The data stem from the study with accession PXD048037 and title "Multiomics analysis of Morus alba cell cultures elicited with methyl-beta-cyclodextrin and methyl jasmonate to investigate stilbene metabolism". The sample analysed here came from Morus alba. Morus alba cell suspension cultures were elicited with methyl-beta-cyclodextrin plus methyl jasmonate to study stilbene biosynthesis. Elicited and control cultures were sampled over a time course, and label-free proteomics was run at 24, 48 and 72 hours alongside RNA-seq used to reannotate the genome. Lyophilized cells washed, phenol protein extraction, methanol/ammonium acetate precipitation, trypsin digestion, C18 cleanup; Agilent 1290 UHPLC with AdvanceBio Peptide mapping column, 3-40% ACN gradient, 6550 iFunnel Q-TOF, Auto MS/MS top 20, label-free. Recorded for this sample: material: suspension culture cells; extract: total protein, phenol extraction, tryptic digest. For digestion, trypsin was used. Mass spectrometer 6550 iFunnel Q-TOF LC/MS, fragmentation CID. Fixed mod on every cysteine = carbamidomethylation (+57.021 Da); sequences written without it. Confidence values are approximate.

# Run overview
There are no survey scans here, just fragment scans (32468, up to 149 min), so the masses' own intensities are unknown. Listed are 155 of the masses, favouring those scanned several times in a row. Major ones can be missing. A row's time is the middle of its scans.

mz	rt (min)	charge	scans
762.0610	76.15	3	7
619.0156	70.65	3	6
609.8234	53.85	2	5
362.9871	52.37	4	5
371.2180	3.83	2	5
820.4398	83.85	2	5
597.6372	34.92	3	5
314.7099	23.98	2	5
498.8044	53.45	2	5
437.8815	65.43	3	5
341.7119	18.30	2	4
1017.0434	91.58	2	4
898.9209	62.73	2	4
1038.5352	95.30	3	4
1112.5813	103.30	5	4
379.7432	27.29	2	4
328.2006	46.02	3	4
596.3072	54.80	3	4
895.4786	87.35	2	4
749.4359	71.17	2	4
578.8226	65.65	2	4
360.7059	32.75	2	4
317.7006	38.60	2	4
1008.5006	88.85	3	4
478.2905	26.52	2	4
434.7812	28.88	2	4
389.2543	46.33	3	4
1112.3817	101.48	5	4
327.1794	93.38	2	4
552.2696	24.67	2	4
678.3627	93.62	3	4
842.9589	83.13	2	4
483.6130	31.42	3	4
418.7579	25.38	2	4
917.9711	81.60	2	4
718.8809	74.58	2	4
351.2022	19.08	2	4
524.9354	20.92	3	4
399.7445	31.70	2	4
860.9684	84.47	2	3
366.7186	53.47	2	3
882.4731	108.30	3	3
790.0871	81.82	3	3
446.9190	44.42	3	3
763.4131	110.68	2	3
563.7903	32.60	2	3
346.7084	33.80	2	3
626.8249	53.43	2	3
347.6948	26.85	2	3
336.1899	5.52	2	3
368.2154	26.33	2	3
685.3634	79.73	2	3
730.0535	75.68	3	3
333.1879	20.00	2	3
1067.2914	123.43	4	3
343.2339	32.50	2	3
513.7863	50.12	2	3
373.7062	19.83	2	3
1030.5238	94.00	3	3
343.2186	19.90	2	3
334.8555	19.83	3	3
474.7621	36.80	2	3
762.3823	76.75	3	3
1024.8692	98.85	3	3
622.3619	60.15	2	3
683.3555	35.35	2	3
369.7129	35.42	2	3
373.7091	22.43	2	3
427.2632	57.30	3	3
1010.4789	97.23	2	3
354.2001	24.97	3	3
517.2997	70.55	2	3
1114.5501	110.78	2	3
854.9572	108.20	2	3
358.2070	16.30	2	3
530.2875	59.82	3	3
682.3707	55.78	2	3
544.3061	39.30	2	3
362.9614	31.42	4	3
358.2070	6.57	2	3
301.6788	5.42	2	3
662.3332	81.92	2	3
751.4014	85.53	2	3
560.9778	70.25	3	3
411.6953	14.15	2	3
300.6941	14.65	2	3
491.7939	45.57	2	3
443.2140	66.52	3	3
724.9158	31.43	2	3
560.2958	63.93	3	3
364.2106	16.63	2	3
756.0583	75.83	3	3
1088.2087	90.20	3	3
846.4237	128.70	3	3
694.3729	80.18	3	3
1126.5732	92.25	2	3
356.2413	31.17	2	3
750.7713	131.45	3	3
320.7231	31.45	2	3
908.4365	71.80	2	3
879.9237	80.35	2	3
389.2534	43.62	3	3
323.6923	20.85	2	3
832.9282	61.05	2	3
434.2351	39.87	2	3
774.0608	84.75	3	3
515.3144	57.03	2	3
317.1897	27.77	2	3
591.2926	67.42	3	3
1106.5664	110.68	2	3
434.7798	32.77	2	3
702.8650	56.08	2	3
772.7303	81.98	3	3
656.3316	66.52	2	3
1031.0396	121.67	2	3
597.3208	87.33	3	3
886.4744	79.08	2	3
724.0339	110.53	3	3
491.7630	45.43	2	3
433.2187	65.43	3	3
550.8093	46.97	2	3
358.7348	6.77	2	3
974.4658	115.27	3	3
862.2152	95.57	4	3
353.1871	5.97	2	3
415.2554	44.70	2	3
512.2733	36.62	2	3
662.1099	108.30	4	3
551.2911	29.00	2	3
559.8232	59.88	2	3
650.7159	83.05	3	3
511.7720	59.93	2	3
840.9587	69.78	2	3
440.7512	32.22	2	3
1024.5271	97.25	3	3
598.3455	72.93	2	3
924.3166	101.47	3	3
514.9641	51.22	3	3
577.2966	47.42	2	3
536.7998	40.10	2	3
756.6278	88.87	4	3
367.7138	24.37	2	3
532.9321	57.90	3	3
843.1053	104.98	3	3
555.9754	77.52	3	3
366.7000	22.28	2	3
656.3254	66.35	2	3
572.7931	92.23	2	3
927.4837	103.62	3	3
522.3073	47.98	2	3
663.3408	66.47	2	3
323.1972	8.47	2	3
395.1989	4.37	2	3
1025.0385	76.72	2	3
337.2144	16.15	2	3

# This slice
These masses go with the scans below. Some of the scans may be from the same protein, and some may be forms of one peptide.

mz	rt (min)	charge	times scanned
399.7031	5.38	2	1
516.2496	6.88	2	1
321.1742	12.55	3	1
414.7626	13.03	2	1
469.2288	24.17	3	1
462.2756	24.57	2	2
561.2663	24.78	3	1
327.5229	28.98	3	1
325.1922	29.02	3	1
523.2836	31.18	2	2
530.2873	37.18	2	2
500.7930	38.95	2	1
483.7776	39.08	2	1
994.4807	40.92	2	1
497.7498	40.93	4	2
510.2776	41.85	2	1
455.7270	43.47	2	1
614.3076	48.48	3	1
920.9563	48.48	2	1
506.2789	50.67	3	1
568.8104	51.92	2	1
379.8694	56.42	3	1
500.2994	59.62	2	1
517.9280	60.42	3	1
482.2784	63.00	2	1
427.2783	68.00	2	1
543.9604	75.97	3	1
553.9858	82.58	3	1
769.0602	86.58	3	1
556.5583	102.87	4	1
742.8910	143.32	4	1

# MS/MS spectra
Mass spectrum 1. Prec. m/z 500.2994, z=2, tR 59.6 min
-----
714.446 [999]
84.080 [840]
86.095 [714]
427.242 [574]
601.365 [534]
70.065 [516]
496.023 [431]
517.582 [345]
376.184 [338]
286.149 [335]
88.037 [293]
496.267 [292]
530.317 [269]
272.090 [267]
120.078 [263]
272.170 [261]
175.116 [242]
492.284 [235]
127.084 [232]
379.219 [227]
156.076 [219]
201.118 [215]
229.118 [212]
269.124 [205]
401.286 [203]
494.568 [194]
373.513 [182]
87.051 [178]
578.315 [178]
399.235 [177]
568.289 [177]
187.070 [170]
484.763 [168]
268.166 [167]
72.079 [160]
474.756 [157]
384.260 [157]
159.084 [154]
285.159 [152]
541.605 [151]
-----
First choice: NK[+43.0058]LAELLR
Match confidence: likely
Alternative assignments: [+43.0058]-NKLAELLR, unlikely
From: Heat shock cognate protein 80 (L484_020213, W9RXY8, Morus notabilis)
Peak assignments (best match): {"imm(L/I)": 86.10, "y1": 175.12, "b2-17": 269.12, "b2": 286.15, "y3-17": 384.26, "b3": 399.24, "y3": 401.29, "y5": 601.37, "y6": 714.45}

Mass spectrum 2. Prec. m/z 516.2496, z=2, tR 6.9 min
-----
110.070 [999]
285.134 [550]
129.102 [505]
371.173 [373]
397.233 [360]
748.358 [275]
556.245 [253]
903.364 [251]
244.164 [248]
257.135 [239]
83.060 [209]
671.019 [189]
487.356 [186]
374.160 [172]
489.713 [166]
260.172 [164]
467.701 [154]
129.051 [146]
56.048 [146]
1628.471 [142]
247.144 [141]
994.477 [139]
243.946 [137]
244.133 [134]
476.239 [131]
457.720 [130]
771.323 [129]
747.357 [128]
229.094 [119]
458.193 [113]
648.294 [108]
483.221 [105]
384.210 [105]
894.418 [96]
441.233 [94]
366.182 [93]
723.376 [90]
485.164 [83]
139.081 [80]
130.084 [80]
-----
First choice: HFVGDGGTNK
Match confidence: confident
Alternative assignments: none
From: beta-glucosidase (L484_009351, W9RE06, Morus notabilis)
Peak assignments: {"imm(H)": 110.07, "y1-18": 129.10, "y1-17": 130.08, "y2-17": 244.13, "a2": 257.14, "b2": 285.13, "b3": 384.21, "b4": 441.23, "y5": 476.24, "b5": 556.25, "y7": 648.29, "y8": 747.36, "b8": 771.32, "y9": 894.42}

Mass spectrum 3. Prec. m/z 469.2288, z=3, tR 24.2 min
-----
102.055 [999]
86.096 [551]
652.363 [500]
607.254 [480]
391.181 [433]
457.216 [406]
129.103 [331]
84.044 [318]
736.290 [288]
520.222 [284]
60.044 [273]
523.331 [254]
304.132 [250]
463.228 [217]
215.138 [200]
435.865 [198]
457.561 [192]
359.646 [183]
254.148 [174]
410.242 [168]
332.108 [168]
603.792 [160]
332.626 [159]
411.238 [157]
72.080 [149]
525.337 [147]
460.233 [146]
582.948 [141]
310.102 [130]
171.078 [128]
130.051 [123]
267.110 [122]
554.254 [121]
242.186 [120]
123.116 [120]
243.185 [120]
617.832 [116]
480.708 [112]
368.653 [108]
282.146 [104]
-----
First choice: EGLKLEESEDEK
Match confidence: probable
Alternative assignments: none
From: Heat shock cognate protein 80 (L484_020213, W9RXY8, Morus notabilis)
Peak assignments: {"imm(S)": 60.04, "imm(E-18)": 84.04, "imm(L/I)": 86.10, "a1": 102.06, "y1-18": 129.10, "internal-LK": 242.19, "b3-18": 282.15, "y5^2": 304.13, "internal-SED": 332.11, "y6-18^2": 359.65, "y6^2": 368.65, "y3": 391.18, "b4-18": 410.24, "prec-18^3": 463.23, "y8-18^2": 480.71, "y4": 520.22, "y5": 607.25, "b6-18": 652.36, "y6": 736.29}

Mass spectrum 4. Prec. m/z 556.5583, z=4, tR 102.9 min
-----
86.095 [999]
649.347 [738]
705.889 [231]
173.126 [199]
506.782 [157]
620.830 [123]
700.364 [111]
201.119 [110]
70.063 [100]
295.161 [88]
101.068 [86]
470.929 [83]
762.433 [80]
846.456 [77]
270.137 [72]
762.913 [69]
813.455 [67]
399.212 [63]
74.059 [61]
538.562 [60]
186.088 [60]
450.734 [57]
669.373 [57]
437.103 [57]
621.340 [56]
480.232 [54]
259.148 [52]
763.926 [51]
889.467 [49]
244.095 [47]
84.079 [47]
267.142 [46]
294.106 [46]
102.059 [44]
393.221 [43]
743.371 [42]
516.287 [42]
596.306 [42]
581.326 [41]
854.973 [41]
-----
First choice: SLQSVGQIIGEVLRPLDNER
Match confidence: probable
Alternative assignments: none
From: 26S protease regulatory subunit S10B-B-like protein (L484_000876, W9S5D2, Morus notabilis)
Peak assignments: {"imm(P)": 70.06, "imm(L/I)": 86.10, "internal-GQ": 186.09, "internal-NE": 244.10, "y12^3": 470.93, "y8^2": 506.78, "y11^2": 649.35, "b7": 700.36, "y12^2": 705.89, "y6": 743.37, "y13^2": 762.43, "b8": 813.46, "y15-17^2": 846.46, "y15^2": 854.97}

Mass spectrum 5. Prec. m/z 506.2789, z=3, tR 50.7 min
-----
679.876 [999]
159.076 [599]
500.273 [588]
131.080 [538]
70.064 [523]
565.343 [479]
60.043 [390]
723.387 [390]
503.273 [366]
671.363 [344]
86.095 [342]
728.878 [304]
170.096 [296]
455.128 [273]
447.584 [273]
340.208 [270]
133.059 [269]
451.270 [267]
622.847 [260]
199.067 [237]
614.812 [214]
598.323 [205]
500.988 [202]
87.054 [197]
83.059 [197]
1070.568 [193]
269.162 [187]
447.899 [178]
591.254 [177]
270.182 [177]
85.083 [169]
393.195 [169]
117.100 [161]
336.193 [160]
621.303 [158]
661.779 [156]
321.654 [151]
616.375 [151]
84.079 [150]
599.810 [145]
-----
First choice: ASNDFRPILVDAAK
Match confidence: confident
Alternative assignments: none
From: 26S proteasome non-ATPase regulatory subunit 10 (L484_004246, W9RCP0, Morus notabilis)
Peak assignments: {"imm(P)": 70.06, "imm(K-17)": 84.08, "imm(L/I)": 86.10, "imm(N)": 87.05, "a2": 131.08, "b2": 159.08, "prec-18^3": 500.27, "y5": 503.27, "y10^2": 565.34, "b11^2": 614.81, "y6": 616.38, "y11^2": 622.85, "y12-17^2": 671.36, "y12^2": 679.88, "y13^2": 723.39}

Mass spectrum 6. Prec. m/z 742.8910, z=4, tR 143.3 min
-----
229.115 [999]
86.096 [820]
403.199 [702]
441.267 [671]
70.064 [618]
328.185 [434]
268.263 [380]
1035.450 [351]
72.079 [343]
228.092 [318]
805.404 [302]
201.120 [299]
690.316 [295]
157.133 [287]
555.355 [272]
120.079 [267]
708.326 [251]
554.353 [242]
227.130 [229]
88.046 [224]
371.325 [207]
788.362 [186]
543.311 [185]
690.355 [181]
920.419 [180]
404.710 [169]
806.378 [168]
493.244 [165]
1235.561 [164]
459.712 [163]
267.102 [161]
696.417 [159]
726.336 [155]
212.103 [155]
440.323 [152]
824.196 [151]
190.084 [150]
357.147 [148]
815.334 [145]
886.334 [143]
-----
First choice: DLVLLLFETALLTSGFSLDDPNTFGNR
Match confidence: probable
Alternative assignments: none
From: Heat shock cognate protein 80 (L484_020213, W9RXY8, Morus notabilis)
Peak assignments: {"imm(P)": 70.06, "imm(V)": 72.08, "imm(L/I)": 86.10, "imm(F)": 120.08, "a2": 201.12, "internal-PN": 212.10, "b2": 229.12, "b3": 328.19, "y7^2": 403.20, "b4": 441.27, "y4": 493.24, "b5": 554.35, "y7-17": 788.36, "y7": 805.40, "y8": 920.42, "y9": 1035.45, "y11": 1235.56}

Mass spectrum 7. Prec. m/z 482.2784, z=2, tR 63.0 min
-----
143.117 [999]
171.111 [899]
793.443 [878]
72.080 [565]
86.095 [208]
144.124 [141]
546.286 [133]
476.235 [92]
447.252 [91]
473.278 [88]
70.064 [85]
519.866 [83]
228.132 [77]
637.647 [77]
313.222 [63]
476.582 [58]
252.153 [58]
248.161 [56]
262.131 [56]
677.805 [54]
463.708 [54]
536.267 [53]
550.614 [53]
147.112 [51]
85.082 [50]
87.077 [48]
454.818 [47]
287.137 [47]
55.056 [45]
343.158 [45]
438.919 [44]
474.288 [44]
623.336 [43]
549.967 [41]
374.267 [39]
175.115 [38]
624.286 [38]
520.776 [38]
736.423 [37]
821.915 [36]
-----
First choice: AVGLDFLTK
Match confidence: confident
Alternative assignments: none
From: D-cysteine desulfhydrase (L484_019346, W9QZC4, Morus notabilis)
Peak assignments: {"imm(V)": 72.08, "imm(L/I)": 86.10, "a2": 143.12, "y1": 147.11, "b2": 171.11, "b3": 228.13, "y2": 248.16, "prec-18^2": 473.28, "y5": 623.34, "y6": 736.42, "y7": 793.44}

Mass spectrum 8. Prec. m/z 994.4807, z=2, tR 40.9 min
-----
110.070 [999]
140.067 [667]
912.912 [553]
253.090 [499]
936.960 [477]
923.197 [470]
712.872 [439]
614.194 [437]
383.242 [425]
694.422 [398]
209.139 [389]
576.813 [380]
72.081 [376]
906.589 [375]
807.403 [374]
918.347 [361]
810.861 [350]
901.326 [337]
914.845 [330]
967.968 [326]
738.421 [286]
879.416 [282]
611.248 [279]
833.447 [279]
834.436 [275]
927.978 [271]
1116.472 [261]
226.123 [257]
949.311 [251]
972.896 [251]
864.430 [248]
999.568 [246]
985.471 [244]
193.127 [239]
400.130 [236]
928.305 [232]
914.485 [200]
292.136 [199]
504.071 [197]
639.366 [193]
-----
First choice: DFGEDHEALHVVQQHVK
Match confidence: probable
Alternative assignments: none
From: 40S ribosomal protein S12 (L484_013506, W9R0I8, Morus notabilis)
Peak assignments: {"imm(V)": 72.08, "imm(H)": 110.07, "y3": 383.24, "y5": 639.37, "y6": 738.42, "b8": 901.33, "b16-17^2": 912.91, "y16-18^2": 927.98, "y16^2": 936.96, "prec-18^2": 985.47}

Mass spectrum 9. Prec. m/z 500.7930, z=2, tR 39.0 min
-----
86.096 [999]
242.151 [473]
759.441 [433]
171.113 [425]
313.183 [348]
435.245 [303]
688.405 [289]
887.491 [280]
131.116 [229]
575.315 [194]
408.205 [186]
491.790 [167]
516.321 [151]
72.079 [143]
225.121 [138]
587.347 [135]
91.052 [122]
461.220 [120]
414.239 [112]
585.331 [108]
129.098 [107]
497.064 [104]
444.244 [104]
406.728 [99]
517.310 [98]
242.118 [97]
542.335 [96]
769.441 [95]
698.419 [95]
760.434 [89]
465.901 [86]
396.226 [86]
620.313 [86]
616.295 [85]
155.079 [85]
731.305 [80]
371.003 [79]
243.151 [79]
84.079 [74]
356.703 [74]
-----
First choice: IGAATALEVR
Match confidence: confident
Alternative assignments: none
From: a variant or close relative of beta-glucosidase (L484_009351, W9RE06, Morus notabilis)
Peak assignments: {"imm(V)": 72.08, "imm(L/I)": 86.10, "b2": 171.11, "b3": 242.15, "b4": 313.18, "b5-18": 396.23, "y8-18^2": 406.73, "b5": 414.24, "y9-18^2": 435.25, "y9^2": 444.24, "prec-18^2": 491.79, "y4": 516.32, "y5": 587.35, "y6": 688.41, "y7": 759.44, "y9": 887.49}

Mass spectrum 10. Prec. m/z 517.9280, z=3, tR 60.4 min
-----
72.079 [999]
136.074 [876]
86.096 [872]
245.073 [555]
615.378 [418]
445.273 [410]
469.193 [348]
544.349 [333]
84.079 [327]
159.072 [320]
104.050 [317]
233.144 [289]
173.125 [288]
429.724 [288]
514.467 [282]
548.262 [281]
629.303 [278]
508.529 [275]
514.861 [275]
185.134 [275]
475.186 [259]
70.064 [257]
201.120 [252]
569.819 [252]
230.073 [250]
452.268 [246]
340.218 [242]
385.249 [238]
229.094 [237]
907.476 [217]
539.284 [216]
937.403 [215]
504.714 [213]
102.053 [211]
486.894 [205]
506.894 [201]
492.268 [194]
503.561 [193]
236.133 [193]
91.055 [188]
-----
First choice: MVDAIDEYAVGQLK
Match confidence: possible
Alternative assignments: none
From: Heat shock cognate protein 80 (L484_020213, W9RXY8, Morus notabilis), if the peptide is right
Peak assignments: {"imm(V)": 72.08, "imm(K-17)": 84.08, "imm(L/I)": 86.10, "imm(E)": 102.05, "imm(M)": 104.05, "imm(Y)": 136.07, "y4": 445.27, "y5": 544.35, "y6": 615.38, "y8": 907.48, "b8": 937.40}

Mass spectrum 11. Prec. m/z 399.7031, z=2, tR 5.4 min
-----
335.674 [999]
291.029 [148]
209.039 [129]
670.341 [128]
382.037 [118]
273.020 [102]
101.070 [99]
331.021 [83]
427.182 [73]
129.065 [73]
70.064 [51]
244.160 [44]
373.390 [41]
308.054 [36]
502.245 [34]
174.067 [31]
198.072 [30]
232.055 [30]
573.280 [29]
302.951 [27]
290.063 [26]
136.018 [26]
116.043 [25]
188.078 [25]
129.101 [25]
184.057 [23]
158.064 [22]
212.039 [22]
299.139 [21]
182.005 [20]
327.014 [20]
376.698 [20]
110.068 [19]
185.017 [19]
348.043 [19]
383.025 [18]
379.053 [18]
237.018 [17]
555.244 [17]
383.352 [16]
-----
First choice: QPEEAPK
Match confidence: likely
Alternative assignments: none
From: Alpha-mannosidase (L484_026663, W9SCX2, Morus notabilis), if the peptide is right
Peak assignments: {"imm(P)": 70.06, "a1": 101.07, "y1-18": 129.10, "y6^2": 335.67, "internal-PEEA": 427.18, "b5": 555.24, "y5": 573.28, "y6": 670.34}

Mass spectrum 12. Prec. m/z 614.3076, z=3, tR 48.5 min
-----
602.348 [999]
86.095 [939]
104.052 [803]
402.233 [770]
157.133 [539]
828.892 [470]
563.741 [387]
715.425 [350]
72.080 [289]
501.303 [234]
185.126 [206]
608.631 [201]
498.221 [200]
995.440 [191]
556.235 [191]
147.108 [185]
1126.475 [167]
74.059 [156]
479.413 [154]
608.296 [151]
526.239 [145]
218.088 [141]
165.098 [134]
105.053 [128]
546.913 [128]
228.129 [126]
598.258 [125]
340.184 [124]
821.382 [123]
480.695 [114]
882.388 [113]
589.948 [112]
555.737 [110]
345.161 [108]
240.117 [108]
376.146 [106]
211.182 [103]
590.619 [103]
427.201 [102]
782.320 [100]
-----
First choice: ALCADHNVNMLTVPSAK
Match confidence: confident
Alternative assignments: none
From: 40S ribosomal protein S12 (L484_013506, W9R0I8, Morus notabilis)
Peak assignments: {"imm(V)": 72.08, "y1^2": 74.06, "imm(L/I)": 86.10, "imm(M)": 104.05, "imm(M) isotope": 105.05, "a2": 157.13, "b2": 185.13, "b3": 345.16, "y4": 402.23, "b9^2": 498.22, "y5": 501.30, "b10^2": 563.74, "y6": 602.35, "prec-18^3": 608.30, "prec-17^3": 608.63, "y7": 715.43, "b7": 782.32, "y15^2": 828.89, "b9": 995.44, "b10": 1126.48}

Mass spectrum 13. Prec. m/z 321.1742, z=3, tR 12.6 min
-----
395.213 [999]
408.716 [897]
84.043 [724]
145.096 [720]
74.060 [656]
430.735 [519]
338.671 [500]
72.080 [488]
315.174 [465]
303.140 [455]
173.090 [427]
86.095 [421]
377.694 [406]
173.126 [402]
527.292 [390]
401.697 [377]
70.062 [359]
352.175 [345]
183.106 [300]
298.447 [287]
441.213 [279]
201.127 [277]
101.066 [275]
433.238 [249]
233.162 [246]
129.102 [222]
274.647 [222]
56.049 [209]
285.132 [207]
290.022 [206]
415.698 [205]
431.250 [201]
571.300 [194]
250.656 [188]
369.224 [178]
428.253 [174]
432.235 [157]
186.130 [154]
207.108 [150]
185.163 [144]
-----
First choice: TALHYAASK
Match confidence: probable
Alternative assignments: none
From: 26S proteasome non-ATPase regulatory subunit 10 (L484_004246, W9RCP0, Morus notabilis)
Peak assignments: {"y1^2": 74.06, "imm(L/I)": 86.10, "y1-18": 129.10, "a2": 145.10, "b2": 173.09, "prec-18^3": 315.17, "y6^2": 338.67, "y7^2": 395.21, "y8^2": 430.74}

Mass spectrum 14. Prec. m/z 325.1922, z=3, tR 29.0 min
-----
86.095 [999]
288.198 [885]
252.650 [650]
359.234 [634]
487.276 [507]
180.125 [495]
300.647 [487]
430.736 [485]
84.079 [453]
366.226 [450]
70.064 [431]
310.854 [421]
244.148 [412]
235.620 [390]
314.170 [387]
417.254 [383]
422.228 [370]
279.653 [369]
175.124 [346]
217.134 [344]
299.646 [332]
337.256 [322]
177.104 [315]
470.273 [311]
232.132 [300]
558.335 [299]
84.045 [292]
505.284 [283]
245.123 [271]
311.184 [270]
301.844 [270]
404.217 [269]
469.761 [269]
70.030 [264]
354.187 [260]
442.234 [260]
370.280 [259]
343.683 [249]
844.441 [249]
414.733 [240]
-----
First choice: IMK[+43.0058]AQALR
Match confidence: likely
Alternative assignments: none
From: Heat shock cognate protein 80 (L484_020213, W9RXY8, Morus notabilis), if the peptide is right
Peak assignments: {"imm(Q-17)": 84.05, "imm(L/I)": 86.10, "y3^2": 180.13, "a2": 217.13, "b4-17^2": 235.62, "y4^2": 244.15, "y2": 288.20, "b5-17^2": 299.65, "b6^2": 343.68, "y3": 359.23, "y7-17^2": 422.23, "y7^2": 430.74, "internal-K[+43.0058]AQA": 442.23, "y4-17": 470.27, "b4": 487.28, "y5": 558.34}

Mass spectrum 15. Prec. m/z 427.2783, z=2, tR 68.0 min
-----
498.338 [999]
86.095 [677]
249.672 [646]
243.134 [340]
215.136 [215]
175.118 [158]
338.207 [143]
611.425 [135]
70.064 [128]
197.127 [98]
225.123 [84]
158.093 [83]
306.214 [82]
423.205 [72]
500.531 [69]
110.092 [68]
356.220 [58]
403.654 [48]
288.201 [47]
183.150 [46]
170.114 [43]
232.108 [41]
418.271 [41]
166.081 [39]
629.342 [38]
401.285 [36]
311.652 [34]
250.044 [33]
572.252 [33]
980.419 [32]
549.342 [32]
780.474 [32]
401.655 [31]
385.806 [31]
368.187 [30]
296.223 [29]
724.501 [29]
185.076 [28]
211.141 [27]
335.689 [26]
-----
First choice: ELLPLLR
Match confidence: unlikely
Alternative assignments: ELLPIIR, unlikely; EIIPLLR, unlikely; ELLPILR, unlikely
From: a variant or close relative of beta-glucosidase (L484_009351, W9RE06, Morus notabilis)
Peak assignments (best match): {"imm(P)": 70.06, "imm(L/I)": 86.10, "y1-17": 158.09, "y1": 175.12, "a2": 215.14, "b2-18": 225.12, "b2": 243.13, "y4^2": 249.67, "y2": 288.20, "y5^2": 306.21, "b3-18": 338.21, "b3": 356.22, "y3": 401.29, "prec-18^2": 418.27, "y4": 498.34, "y5": 611.43, "y6": 724.50}

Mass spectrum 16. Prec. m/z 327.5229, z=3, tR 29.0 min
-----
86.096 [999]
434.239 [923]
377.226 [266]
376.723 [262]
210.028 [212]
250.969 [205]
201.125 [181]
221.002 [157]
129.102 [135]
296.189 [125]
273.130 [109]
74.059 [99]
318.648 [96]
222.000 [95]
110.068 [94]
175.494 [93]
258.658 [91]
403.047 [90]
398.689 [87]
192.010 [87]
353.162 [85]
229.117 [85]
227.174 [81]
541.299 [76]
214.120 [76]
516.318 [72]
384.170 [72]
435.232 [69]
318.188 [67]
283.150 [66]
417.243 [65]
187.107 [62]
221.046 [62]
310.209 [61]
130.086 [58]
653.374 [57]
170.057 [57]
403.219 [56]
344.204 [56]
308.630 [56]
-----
First choice: LDVHVGNVK
Match confidence: confident
Alternative assignments: none
From: Malate dehydrogenase (L484_021791, W9QHK5, Morus notabilis)
Peak assignments: {"y1^2": 74.06, "imm(L/I)": 86.10, "y1-18": 129.10, "y1-17": 130.09, "a2": 201.13, "internal-NV": 214.12, "b2": 229.12, "y5^2": 258.66, "y7^2": 376.72, "y4": 417.24, "y8^2": 434.24, "y5": 516.32, "y6": 653.37}

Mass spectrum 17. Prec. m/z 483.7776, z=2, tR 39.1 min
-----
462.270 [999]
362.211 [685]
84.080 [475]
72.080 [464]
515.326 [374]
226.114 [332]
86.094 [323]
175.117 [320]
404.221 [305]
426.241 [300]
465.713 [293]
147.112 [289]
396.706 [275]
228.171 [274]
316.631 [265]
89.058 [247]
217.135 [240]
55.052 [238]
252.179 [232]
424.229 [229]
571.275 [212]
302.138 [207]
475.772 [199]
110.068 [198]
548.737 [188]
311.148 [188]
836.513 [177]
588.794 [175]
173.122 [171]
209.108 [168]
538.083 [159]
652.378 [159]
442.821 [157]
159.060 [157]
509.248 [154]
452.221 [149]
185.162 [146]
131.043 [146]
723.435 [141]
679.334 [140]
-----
First choice: [+43.0058]-SLAHGGLIR
Match confidence: probable
Alternative assignments: none
From: 40S ribosomal protein S12 (L484_013506, W9R0I8, Morus notabilis)
Peak assignments: {"imm(L/I)": 86.09, "imm(H)": 110.07, "b1": 131.04, "y1": 175.12, "b2-18": 226.11, "y7^2": 362.21, "a4": 424.23, "b4": 452.22, "b5": 509.25, "y5": 515.33, "y6": 652.38, "b7": 679.33, "y7": 723.44, "y8": 836.51}

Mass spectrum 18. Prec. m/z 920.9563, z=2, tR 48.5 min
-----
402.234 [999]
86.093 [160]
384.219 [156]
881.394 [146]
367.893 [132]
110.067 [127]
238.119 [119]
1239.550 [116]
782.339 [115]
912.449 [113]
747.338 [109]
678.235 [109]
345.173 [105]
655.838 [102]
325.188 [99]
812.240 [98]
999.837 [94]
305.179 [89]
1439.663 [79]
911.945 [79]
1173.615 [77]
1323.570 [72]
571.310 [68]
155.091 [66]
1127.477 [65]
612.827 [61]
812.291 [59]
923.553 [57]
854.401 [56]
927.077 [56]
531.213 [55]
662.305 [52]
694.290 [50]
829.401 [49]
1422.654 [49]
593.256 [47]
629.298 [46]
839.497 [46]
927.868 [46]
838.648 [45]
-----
First choice: ALCADHNVNMLTVPSAK
Match confidence: probable
Alternative assignments: none
From: 40S ribosomal protein S12 (L484_013506, W9R0I8, Morus notabilis)
Peak assignments: {"imm(L/I)": 86.09, "imm(H)": 110.07, "y3": 305.18, "y4-18": 384.22, "y4": 402.23, "b5": 531.21, "y12^2": 655.84, "b12-17^2": 662.31, "b7": 782.34, "b8": 881.39, "prec-18^2": 911.95, "prec-17^2": 912.45, "y11": 1173.62, "b11": 1239.55, "b12-17": 1323.57, "b13-17": 1422.65, "b13": 1439.66}

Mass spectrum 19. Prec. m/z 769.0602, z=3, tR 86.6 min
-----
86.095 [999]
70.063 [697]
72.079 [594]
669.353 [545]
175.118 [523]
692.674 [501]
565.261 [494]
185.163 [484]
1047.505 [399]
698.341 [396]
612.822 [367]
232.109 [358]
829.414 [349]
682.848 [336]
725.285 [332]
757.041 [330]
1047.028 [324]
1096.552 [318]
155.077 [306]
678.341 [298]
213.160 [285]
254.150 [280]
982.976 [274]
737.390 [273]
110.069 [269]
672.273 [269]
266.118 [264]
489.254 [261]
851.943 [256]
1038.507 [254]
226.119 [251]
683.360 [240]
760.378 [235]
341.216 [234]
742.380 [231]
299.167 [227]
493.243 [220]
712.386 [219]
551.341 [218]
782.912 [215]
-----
First choice: IVQMMTEIIPGLQGDLPANSR and a sodium ion in place of a proton (+21.982 Da), position not fixed by the fragments
Match confidence: unlikely
Alternative assignments: none
From: beta-glucosidase (L484_009351, W9RE06, Morus notabilis), if the peptide is right
Peak assignments: {"imm(P)": 70.06, "imm(V)": 72.08, "imm(L/I)": 86.10, "y1": 175.12, "a2": 185.16, "b2": 213.16, "b3": 341.22, "y12^2": 612.82, "y13^2": 669.35, "y19^3": 698.34, "y8": 829.41, "y16^2": 851.94, "y18^2": 982.98, "y19-17^2": 1038.51, "y19^2": 1047.03, "y20^2": 1096.55}

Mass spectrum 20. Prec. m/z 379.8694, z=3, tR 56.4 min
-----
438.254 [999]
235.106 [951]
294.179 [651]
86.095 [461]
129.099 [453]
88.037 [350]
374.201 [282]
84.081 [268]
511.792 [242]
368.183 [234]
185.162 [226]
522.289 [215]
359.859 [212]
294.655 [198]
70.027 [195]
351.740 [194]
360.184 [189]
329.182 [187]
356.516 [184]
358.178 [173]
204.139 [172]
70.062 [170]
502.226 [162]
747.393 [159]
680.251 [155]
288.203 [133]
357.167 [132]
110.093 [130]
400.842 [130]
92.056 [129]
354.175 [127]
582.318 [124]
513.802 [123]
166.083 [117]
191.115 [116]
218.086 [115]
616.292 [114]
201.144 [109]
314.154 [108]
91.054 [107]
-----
First choice: DFKPQDLFK
Match confidence: confident
Alternative assignments: none
From: 26S proteasome non-ATPase regulatory subunit 10 (L484_004246, W9RCP0, Morus notabilis)
Peak assignments: {"imm(P)": 70.06, "imm(K-17)": 84.08, "imm(L/I)": 86.10, "a1": 88.04, "y3^2": 204.14, "a2": 235.11, "y2": 294.18, "b6-18^2": 357.17, "y6^2": 374.20, "y7^2": 438.25, "y8^2": 511.79, "y4": 522.29, "y6": 747.39}

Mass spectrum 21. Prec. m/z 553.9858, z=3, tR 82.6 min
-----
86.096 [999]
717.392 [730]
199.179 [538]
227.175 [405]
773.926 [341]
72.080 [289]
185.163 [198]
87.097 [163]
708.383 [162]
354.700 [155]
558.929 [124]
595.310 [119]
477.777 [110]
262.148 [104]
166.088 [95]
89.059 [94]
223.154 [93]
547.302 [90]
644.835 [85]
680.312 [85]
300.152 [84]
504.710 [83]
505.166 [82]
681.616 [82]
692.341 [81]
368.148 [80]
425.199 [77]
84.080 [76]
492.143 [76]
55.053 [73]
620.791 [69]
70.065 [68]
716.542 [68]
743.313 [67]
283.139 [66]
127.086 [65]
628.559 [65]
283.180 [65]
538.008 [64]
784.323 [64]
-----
First choice: ILFIHTGGLLGLYDK
Match confidence: probable
Alternative assignments: none
From: D-cysteine desulfhydrase (L484_019346, W9QZC4, Morus notabilis)
Peak assignments: {"imm(K-17)": 84.08, "imm(L/I)": 86.10, "a2": 199.18, "b2": 227.18, "y6^2": 354.70, "y3": 425.20, "y5": 595.31, "y6": 708.38, "y13^2": 717.39, "y14^2": 773.93}

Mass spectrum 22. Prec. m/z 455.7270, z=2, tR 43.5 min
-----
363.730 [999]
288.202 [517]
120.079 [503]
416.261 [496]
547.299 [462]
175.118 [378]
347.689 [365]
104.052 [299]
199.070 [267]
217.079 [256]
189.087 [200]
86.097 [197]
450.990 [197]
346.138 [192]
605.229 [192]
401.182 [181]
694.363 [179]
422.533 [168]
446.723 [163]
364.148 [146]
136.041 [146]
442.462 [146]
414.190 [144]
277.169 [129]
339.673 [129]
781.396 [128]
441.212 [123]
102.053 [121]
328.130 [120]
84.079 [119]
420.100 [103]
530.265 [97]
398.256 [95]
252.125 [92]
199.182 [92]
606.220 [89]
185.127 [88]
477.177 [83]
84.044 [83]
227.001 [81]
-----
First choice: ESFMQLR
Match confidence: confident
Alternative assignments: none
From: IAA-amino acid hydrolase ILR1-like 4 (L484_008120, W9QMT6, Morus notabilis)
Peak assignments: {"imm(E-18)": 84.04, "imm(L/I)": 86.10, "a1": 102.05, "imm(M)": 104.05, "imm(F)": 120.08, "y1": 175.12, "a2": 189.09, "b2-18": 199.07, "b2": 217.08, "y2": 288.20, "b3-18": 346.14, "y5^2": 347.69, "b3": 364.15, "y3": 416.26, "prec-18^2": 446.72, "b4-18": 477.18, "y4-17": 530.27, "y4": 547.30, "b5-18": 605.23, "b5-17": 606.22, "y5": 694.36, "y6": 781.40}

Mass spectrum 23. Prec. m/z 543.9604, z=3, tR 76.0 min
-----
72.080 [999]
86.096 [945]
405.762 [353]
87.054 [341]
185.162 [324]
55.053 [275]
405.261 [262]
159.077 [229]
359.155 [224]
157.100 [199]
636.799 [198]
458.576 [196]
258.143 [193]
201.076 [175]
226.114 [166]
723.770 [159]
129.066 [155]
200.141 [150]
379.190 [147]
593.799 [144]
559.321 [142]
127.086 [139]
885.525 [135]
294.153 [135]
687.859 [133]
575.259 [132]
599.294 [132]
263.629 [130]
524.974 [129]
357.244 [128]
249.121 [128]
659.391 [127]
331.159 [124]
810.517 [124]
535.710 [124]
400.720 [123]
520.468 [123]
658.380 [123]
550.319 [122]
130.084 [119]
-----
First choice: ASAETWVNLVNGLQK
Match confidence: probable
Alternative assignments: none
From: beta-glucosidase (L484_009351, W9RE06, Morus notabilis)
Peak assignments: {"imm(V)": 72.08, "imm(L/I)": 86.10, "imm(N)": 87.05, "y1-17": 130.08, "b2": 159.08, "y2-17": 258.14, "a4": 331.16, "b4": 359.16, "y5": 559.32, "y6": 658.38, "y8": 885.53}

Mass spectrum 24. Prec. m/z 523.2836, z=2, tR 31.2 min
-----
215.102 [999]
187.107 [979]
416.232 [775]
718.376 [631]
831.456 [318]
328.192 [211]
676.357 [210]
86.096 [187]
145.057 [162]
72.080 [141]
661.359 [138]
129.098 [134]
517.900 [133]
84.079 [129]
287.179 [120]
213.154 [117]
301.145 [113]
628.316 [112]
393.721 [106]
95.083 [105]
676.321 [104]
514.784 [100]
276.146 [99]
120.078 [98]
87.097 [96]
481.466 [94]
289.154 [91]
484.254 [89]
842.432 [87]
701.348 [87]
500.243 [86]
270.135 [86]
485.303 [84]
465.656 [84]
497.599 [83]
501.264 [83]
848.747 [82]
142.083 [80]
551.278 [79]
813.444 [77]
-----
First choice: DVLGDKVEK[+43.0058]
Match confidence: likely
Alternative assignments: none
From: Heat shock cognate protein 80 (L484_020213, W9RXY8, Morus notabilis), if the peptide is right
Peak assignments: {"imm(V)": 72.08, "imm(L/I)": 86.10, "a2": 187.11, "b2": 215.10, "y2-18": 301.15, "b3": 328.19, "y7^2": 416.23, "b5": 500.24, "y5": 661.36, "y6-17": 701.35, "y6": 718.38, "y7-18": 813.44, "y7": 831.46}

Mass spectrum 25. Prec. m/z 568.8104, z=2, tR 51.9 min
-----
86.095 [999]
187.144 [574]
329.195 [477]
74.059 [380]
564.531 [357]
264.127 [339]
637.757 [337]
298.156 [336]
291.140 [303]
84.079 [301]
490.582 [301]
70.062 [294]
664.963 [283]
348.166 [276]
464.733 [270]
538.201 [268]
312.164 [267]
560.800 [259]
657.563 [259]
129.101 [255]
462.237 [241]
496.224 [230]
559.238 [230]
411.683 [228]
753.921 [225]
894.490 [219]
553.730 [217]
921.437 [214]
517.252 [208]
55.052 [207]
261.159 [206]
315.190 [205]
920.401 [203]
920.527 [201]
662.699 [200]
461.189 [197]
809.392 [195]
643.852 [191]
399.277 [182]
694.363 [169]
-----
First choice: ITDIIHDPGR
Match confidence: unlikely
Alternative assignments: none
From: 60S ribosomal protein L8 (L484_026700, W9T0U7, Morus notabilis), if the peptide is right
Peak assignments: {"imm(P)": 70.06, "imm(T)": 74.06, "imm(L/I)": 86.10, "a2": 187.14, "y5^2": 291.14, "y3-17": 312.16, "y3": 329.20, "y6": 694.36}

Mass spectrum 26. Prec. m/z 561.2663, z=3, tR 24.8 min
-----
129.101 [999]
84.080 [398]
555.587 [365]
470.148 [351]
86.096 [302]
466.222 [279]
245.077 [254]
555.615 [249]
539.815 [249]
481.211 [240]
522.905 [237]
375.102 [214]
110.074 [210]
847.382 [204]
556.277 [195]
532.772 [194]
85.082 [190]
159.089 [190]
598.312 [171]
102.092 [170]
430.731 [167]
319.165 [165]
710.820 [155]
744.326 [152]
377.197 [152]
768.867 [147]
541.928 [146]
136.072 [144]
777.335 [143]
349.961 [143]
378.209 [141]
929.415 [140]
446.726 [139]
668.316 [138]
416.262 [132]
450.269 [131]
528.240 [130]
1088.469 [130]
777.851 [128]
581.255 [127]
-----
First choice: KLESSAHYNADFGKD
Match confidence: probable
Alternative assignments: none
From: 26S protease regulatory subunit S10B-B-like protein (L484_000876, W9S5D2, Morus notabilis)
Peak assignments: {"imm(K-17)": 84.08, "imm(L/I)": 86.10, "imm(H)": 110.07, "y3": 319.17, "b7^2": 377.20, "y4": 466.22, "prec-17^3": 555.59, "y5": 581.26, "b6-18": 598.31, "b13^2": 710.82, "y14^2": 777.34, "y8": 929.42}

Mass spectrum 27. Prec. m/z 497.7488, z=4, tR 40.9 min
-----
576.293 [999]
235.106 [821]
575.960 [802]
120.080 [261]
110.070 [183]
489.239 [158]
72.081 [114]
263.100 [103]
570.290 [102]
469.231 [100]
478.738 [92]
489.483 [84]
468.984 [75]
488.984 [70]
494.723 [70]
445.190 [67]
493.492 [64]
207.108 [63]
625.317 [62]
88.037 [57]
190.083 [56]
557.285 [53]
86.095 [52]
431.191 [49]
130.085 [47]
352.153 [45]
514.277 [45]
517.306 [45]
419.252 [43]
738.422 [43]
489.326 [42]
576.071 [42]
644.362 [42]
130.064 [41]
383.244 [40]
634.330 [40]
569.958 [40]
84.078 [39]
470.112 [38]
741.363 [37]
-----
First choice: DFGEDHEALHVVQQHVK
Match confidence: probable
Alternative assignments: none
From: 40S ribosomal protein S12 (L484_013506, W9R0I8, Morus notabilis)
Peak assignments: {"imm(V)": 72.08, "imm(L/I)": 86.10, "imm(H)": 110.07, "imm(F)": 120.08, "y1-17": 130.09, "a2": 235.11, "b2": 263.10, "y3": 383.24, "y7^2": 419.25, "prec-17^4": 493.49, "y15^3": 575.96, "y15^3 isotope": 576.29, "y11^2": 644.36, "y6": 738.42}

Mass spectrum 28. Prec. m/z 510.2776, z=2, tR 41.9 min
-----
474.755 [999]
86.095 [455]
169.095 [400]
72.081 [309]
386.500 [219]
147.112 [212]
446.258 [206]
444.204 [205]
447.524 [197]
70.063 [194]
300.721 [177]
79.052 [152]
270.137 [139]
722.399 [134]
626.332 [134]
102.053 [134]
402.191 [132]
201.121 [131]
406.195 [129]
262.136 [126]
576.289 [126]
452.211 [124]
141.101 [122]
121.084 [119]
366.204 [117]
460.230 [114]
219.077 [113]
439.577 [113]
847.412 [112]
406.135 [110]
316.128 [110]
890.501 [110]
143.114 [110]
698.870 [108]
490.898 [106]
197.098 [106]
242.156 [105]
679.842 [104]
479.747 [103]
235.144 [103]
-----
First choice: APEYLALDK
Match confidence: confident
Alternative assignments: none
From: Intracellular protease 1 (L484_006467, W9S280, Morus notabilis)
Peak assignments: {"imm(P)": 70.06, "imm(L/I)": 86.10, "imm(E)": 102.05, "a2": 141.10, "y1": 147.11, "b2": 169.10, "y2": 262.14, "a3": 270.14, "internal-EYL": 406.20, "y4": 446.26, "y8^2": 474.76, "y6": 722.40}

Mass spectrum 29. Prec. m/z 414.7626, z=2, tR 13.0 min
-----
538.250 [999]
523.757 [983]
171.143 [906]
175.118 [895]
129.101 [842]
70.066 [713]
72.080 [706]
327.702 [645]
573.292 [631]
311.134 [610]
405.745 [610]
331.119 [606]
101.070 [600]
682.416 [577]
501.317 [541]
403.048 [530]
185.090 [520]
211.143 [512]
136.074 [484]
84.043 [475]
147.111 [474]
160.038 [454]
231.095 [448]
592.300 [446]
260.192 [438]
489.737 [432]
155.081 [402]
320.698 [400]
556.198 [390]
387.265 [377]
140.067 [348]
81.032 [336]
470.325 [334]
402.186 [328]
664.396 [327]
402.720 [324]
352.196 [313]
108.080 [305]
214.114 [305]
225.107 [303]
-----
First choice: TEKPLLK
Match confidence: probable
Alternative assignments: TEKPIIK, unlikely
From: 60S ribosomal protein L8 (L484_026700, W9T0U7, Morus notabilis)
Peak assignments (best match): {"imm(P)": 70.07, "imm(E-18)": 84.04, "y1-18": 129.10, "y1": 147.11, "b2": 231.10, "y2": 260.19, "y4": 470.33, "b6-18": 664.40, "b6": 682.42}

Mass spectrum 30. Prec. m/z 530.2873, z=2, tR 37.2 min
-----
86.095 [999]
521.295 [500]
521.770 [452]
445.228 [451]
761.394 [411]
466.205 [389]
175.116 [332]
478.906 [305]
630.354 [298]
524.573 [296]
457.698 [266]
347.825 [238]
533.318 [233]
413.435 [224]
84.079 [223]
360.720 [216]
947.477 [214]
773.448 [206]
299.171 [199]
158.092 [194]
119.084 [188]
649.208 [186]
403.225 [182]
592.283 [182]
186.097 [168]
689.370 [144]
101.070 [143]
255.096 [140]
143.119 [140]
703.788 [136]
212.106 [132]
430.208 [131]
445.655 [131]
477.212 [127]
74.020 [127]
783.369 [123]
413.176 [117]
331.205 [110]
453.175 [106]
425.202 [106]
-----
First choice: IGQMVQIDR
Match confidence: confident
Alternative assignments: none
From: a variant or close relative of beta-glucosidase (L484_009351, W9RE06, Morus notabilis)
Peak assignments: {"imm(L/I)": 86.10, "imm(Q)": 101.07, "a2": 143.12, "y1-17": 158.09, "y1": 175.12, "b3": 299.17, "y3": 403.23, "b4-17": 413.18, "b4": 430.21, "y7^2": 445.23, "prec-17^2": 521.77, "y5": 630.35, "y6": 761.39}

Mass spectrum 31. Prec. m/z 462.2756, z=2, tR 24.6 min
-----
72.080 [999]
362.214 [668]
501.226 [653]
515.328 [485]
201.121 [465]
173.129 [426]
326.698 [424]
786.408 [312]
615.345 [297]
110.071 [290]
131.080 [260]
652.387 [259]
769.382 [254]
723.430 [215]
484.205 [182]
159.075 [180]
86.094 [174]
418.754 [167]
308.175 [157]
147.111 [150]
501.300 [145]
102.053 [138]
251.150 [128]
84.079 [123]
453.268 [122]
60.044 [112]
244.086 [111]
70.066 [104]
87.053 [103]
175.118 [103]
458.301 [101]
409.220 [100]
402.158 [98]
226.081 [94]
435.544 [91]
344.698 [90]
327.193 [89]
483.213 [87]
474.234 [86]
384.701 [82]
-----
Compared with scan 17, this peptide measures about 43.00 Da lighter. Recurring here: scan 17's y1, y5, y6, y7 and y7^2. Shifted by that mass: that scan's b4 to 409.22.
First choice: SLAHGGLIR
Match confidence: confident
Alternative assignments: none
From: 40S ribosomal protein S12 (L484_013506, W9R0I8, Morus notabilis)
Peak assignments: {"a1": 60.04, "imm(L/I)": 86.09, "imm(H)": 110.07, "a2": 173.13, "y1": 175.12, "b2": 201.12, "y6^2": 326.70, "y7^2": 362.21, "b4": 409.22, "y8^2": 418.75, "prec-18^2": 453.27, "y4": 458.30, "y5": 515.33, "y6": 652.39, "y7": 723.43}

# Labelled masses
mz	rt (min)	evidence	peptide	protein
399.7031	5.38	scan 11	QPEEAPK (uncertain)	Alpha-mannosidase (W9SCX2), if the peptide is right
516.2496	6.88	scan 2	HFVGDGGTNK	beta-glucosidase (W9RE06)
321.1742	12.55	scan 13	TALHYAASK	26S proteasome non-ATPase regulatory subunit 10 (W9RCP0)
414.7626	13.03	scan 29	TEKPLLK	60S ribosomal protein L8 (W9T0U7)
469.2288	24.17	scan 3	EGLKLEESEDEK	Heat shock cognate protein 80 (W9RXY8)
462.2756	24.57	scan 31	SLAHGGLIR	40S ribosomal protein S12 (W9R0I8)
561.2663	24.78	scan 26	KLESSAHYNADFGKD	26S protease regulatory subunit S10B-B-like protein (W9S5D2)
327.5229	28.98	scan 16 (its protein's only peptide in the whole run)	LDVHVGNVK	Malate dehydrogenase (W9QHK5) (rests on one peptide)
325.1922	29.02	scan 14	IMK[+43.0058]AQALR (uncertain)	Heat shock cognate protein 80 (W9RXY8), if the peptide is right
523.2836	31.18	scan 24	DVLGDKVEK[+43.0058] (uncertain)	Heat shock cognate protein 80 (W9RXY8), if the peptide is right
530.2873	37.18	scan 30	IGQMVQIDR	a variant or close relative of beta-glucosidase (W9RE06)
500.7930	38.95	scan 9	IGAATALEVR	a variant or close relative of beta-glucosidase (W9RE06)
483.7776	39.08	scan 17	[+43.0058]-SLAHGGLIR	40S ribosomal protein S12 (W9R0I8)
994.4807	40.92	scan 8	DFGEDHEALHVVQQHVK	40S ribosomal protein S12 (W9R0I8)
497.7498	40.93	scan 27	DFGEDHEALHVVQQHVK	40S ribosomal protein S12 (W9R0I8)
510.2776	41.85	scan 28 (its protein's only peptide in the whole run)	APEYLALDK	Intracellular protease 1 (W9S280) (rests on one peptide)
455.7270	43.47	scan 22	ESFMQLR	IAA-amino acid hydrolase ILR1-like 4 (W9QMT6)
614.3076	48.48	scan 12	ALCADHNVNMLTVPSAK	40S ribosomal protein S12 (W9R0I8)
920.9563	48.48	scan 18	ALCADHNVNMLTVPSAK	40S ribosomal protein S12 (W9R0I8)
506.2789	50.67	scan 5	ASNDFRPILVDAAK	26S proteasome non-ATPase regulatory subunit 10 (W9RCP0)
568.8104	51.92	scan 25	ITDIIHDPGR (only a guess)	60S ribosomal protein L8 (W9T0U7), if the peptide is right
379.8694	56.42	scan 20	DFKPQDLFK	26S proteasome non-ATPase regulatory subunit 10 (W9RCP0)
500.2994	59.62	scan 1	NK[+43.0058]LAELLR (site uncertain)	Heat shock cognate protein 80 (W9RXY8)
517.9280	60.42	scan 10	MVDAIDEYAVGQLK (uncertain)	Heat shock cognate protein 80 (W9RXY8), if the peptide is right
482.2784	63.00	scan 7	AVGLDFLTK	D-cysteine desulfhydrase (W9QZC4)
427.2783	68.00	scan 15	ELLPLLR (I or L uncertain)	a variant or close relative of beta-glucosidase (W9RE06)
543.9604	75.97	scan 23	ASAETWVNLVNGLQK	beta-glucosidase (W9RE06)
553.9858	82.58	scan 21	ILFIHTGGLLGLYDK	D-cysteine desulfhydrase (W9QZC4)
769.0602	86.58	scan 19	IVQMMTEIIPGLQGDLPANSR plus a sodium ion in place of a proton (+21.982 Da), site not determined (only a guess)	beta-glucosidase (W9RE06), if the peptide is right
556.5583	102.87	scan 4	SLQSVGQIIGEVLRPLDNER	26S protease regulatory subunit S10B-B-like protein (W9S5D2)
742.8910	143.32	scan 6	DLVLLLFETALLTSGFSLDDPNTFGNR	Heat shock cognate protein 80 (W9RXY8)

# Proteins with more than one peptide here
- Scans 1, 3 and 6: 3 peptides of Heat shock cognate protein 80 (L484_020213, W9RXY8, Morus notabilis). These scans cover residues 428-435, 518-529 and 632-658 of its 732 residues. Scans 10, 14 and 24 may belong here too.
- Scans 2, 9, 15, 23 and 30: 5 peptides of beta-glucosidase (L484_009351, W9RE06, Morus notabilis) or of its close relatives. Scan 19 may belong here too.
- Scans 4 and 26: 2 peptides of 26S protease regulatory subunit S10B-B-like protein (L484_000876, W9S5D2, Morus notabilis). These scans cover residues 55-74 and 385-399 of its 399 residues.
- Scans 5, 13 and 20: 3 peptides of 26S proteasome non-ATPase regulatory subunit 10 (L484_004246, W9RCP0, Morus notabilis). These scans cover residues 14-22, 141-149 and 237-250 of its 255 residues.
- Scans 7 and 21: 2 peptides of D-cysteine desulfhydrase (L484_019346, W9QZC4, Morus notabilis). These scans cover residues 8-16 and 337-351 of its 381 residues.
- Scans 8, 12, 17, 18, 27 and 31: 3 peptides of 40S ribosomal protein S12 (L484_013506, W9R0I8, Morus notabilis). These scans cover residues 35-43, 77-93 and 123-139 of its 141 residues.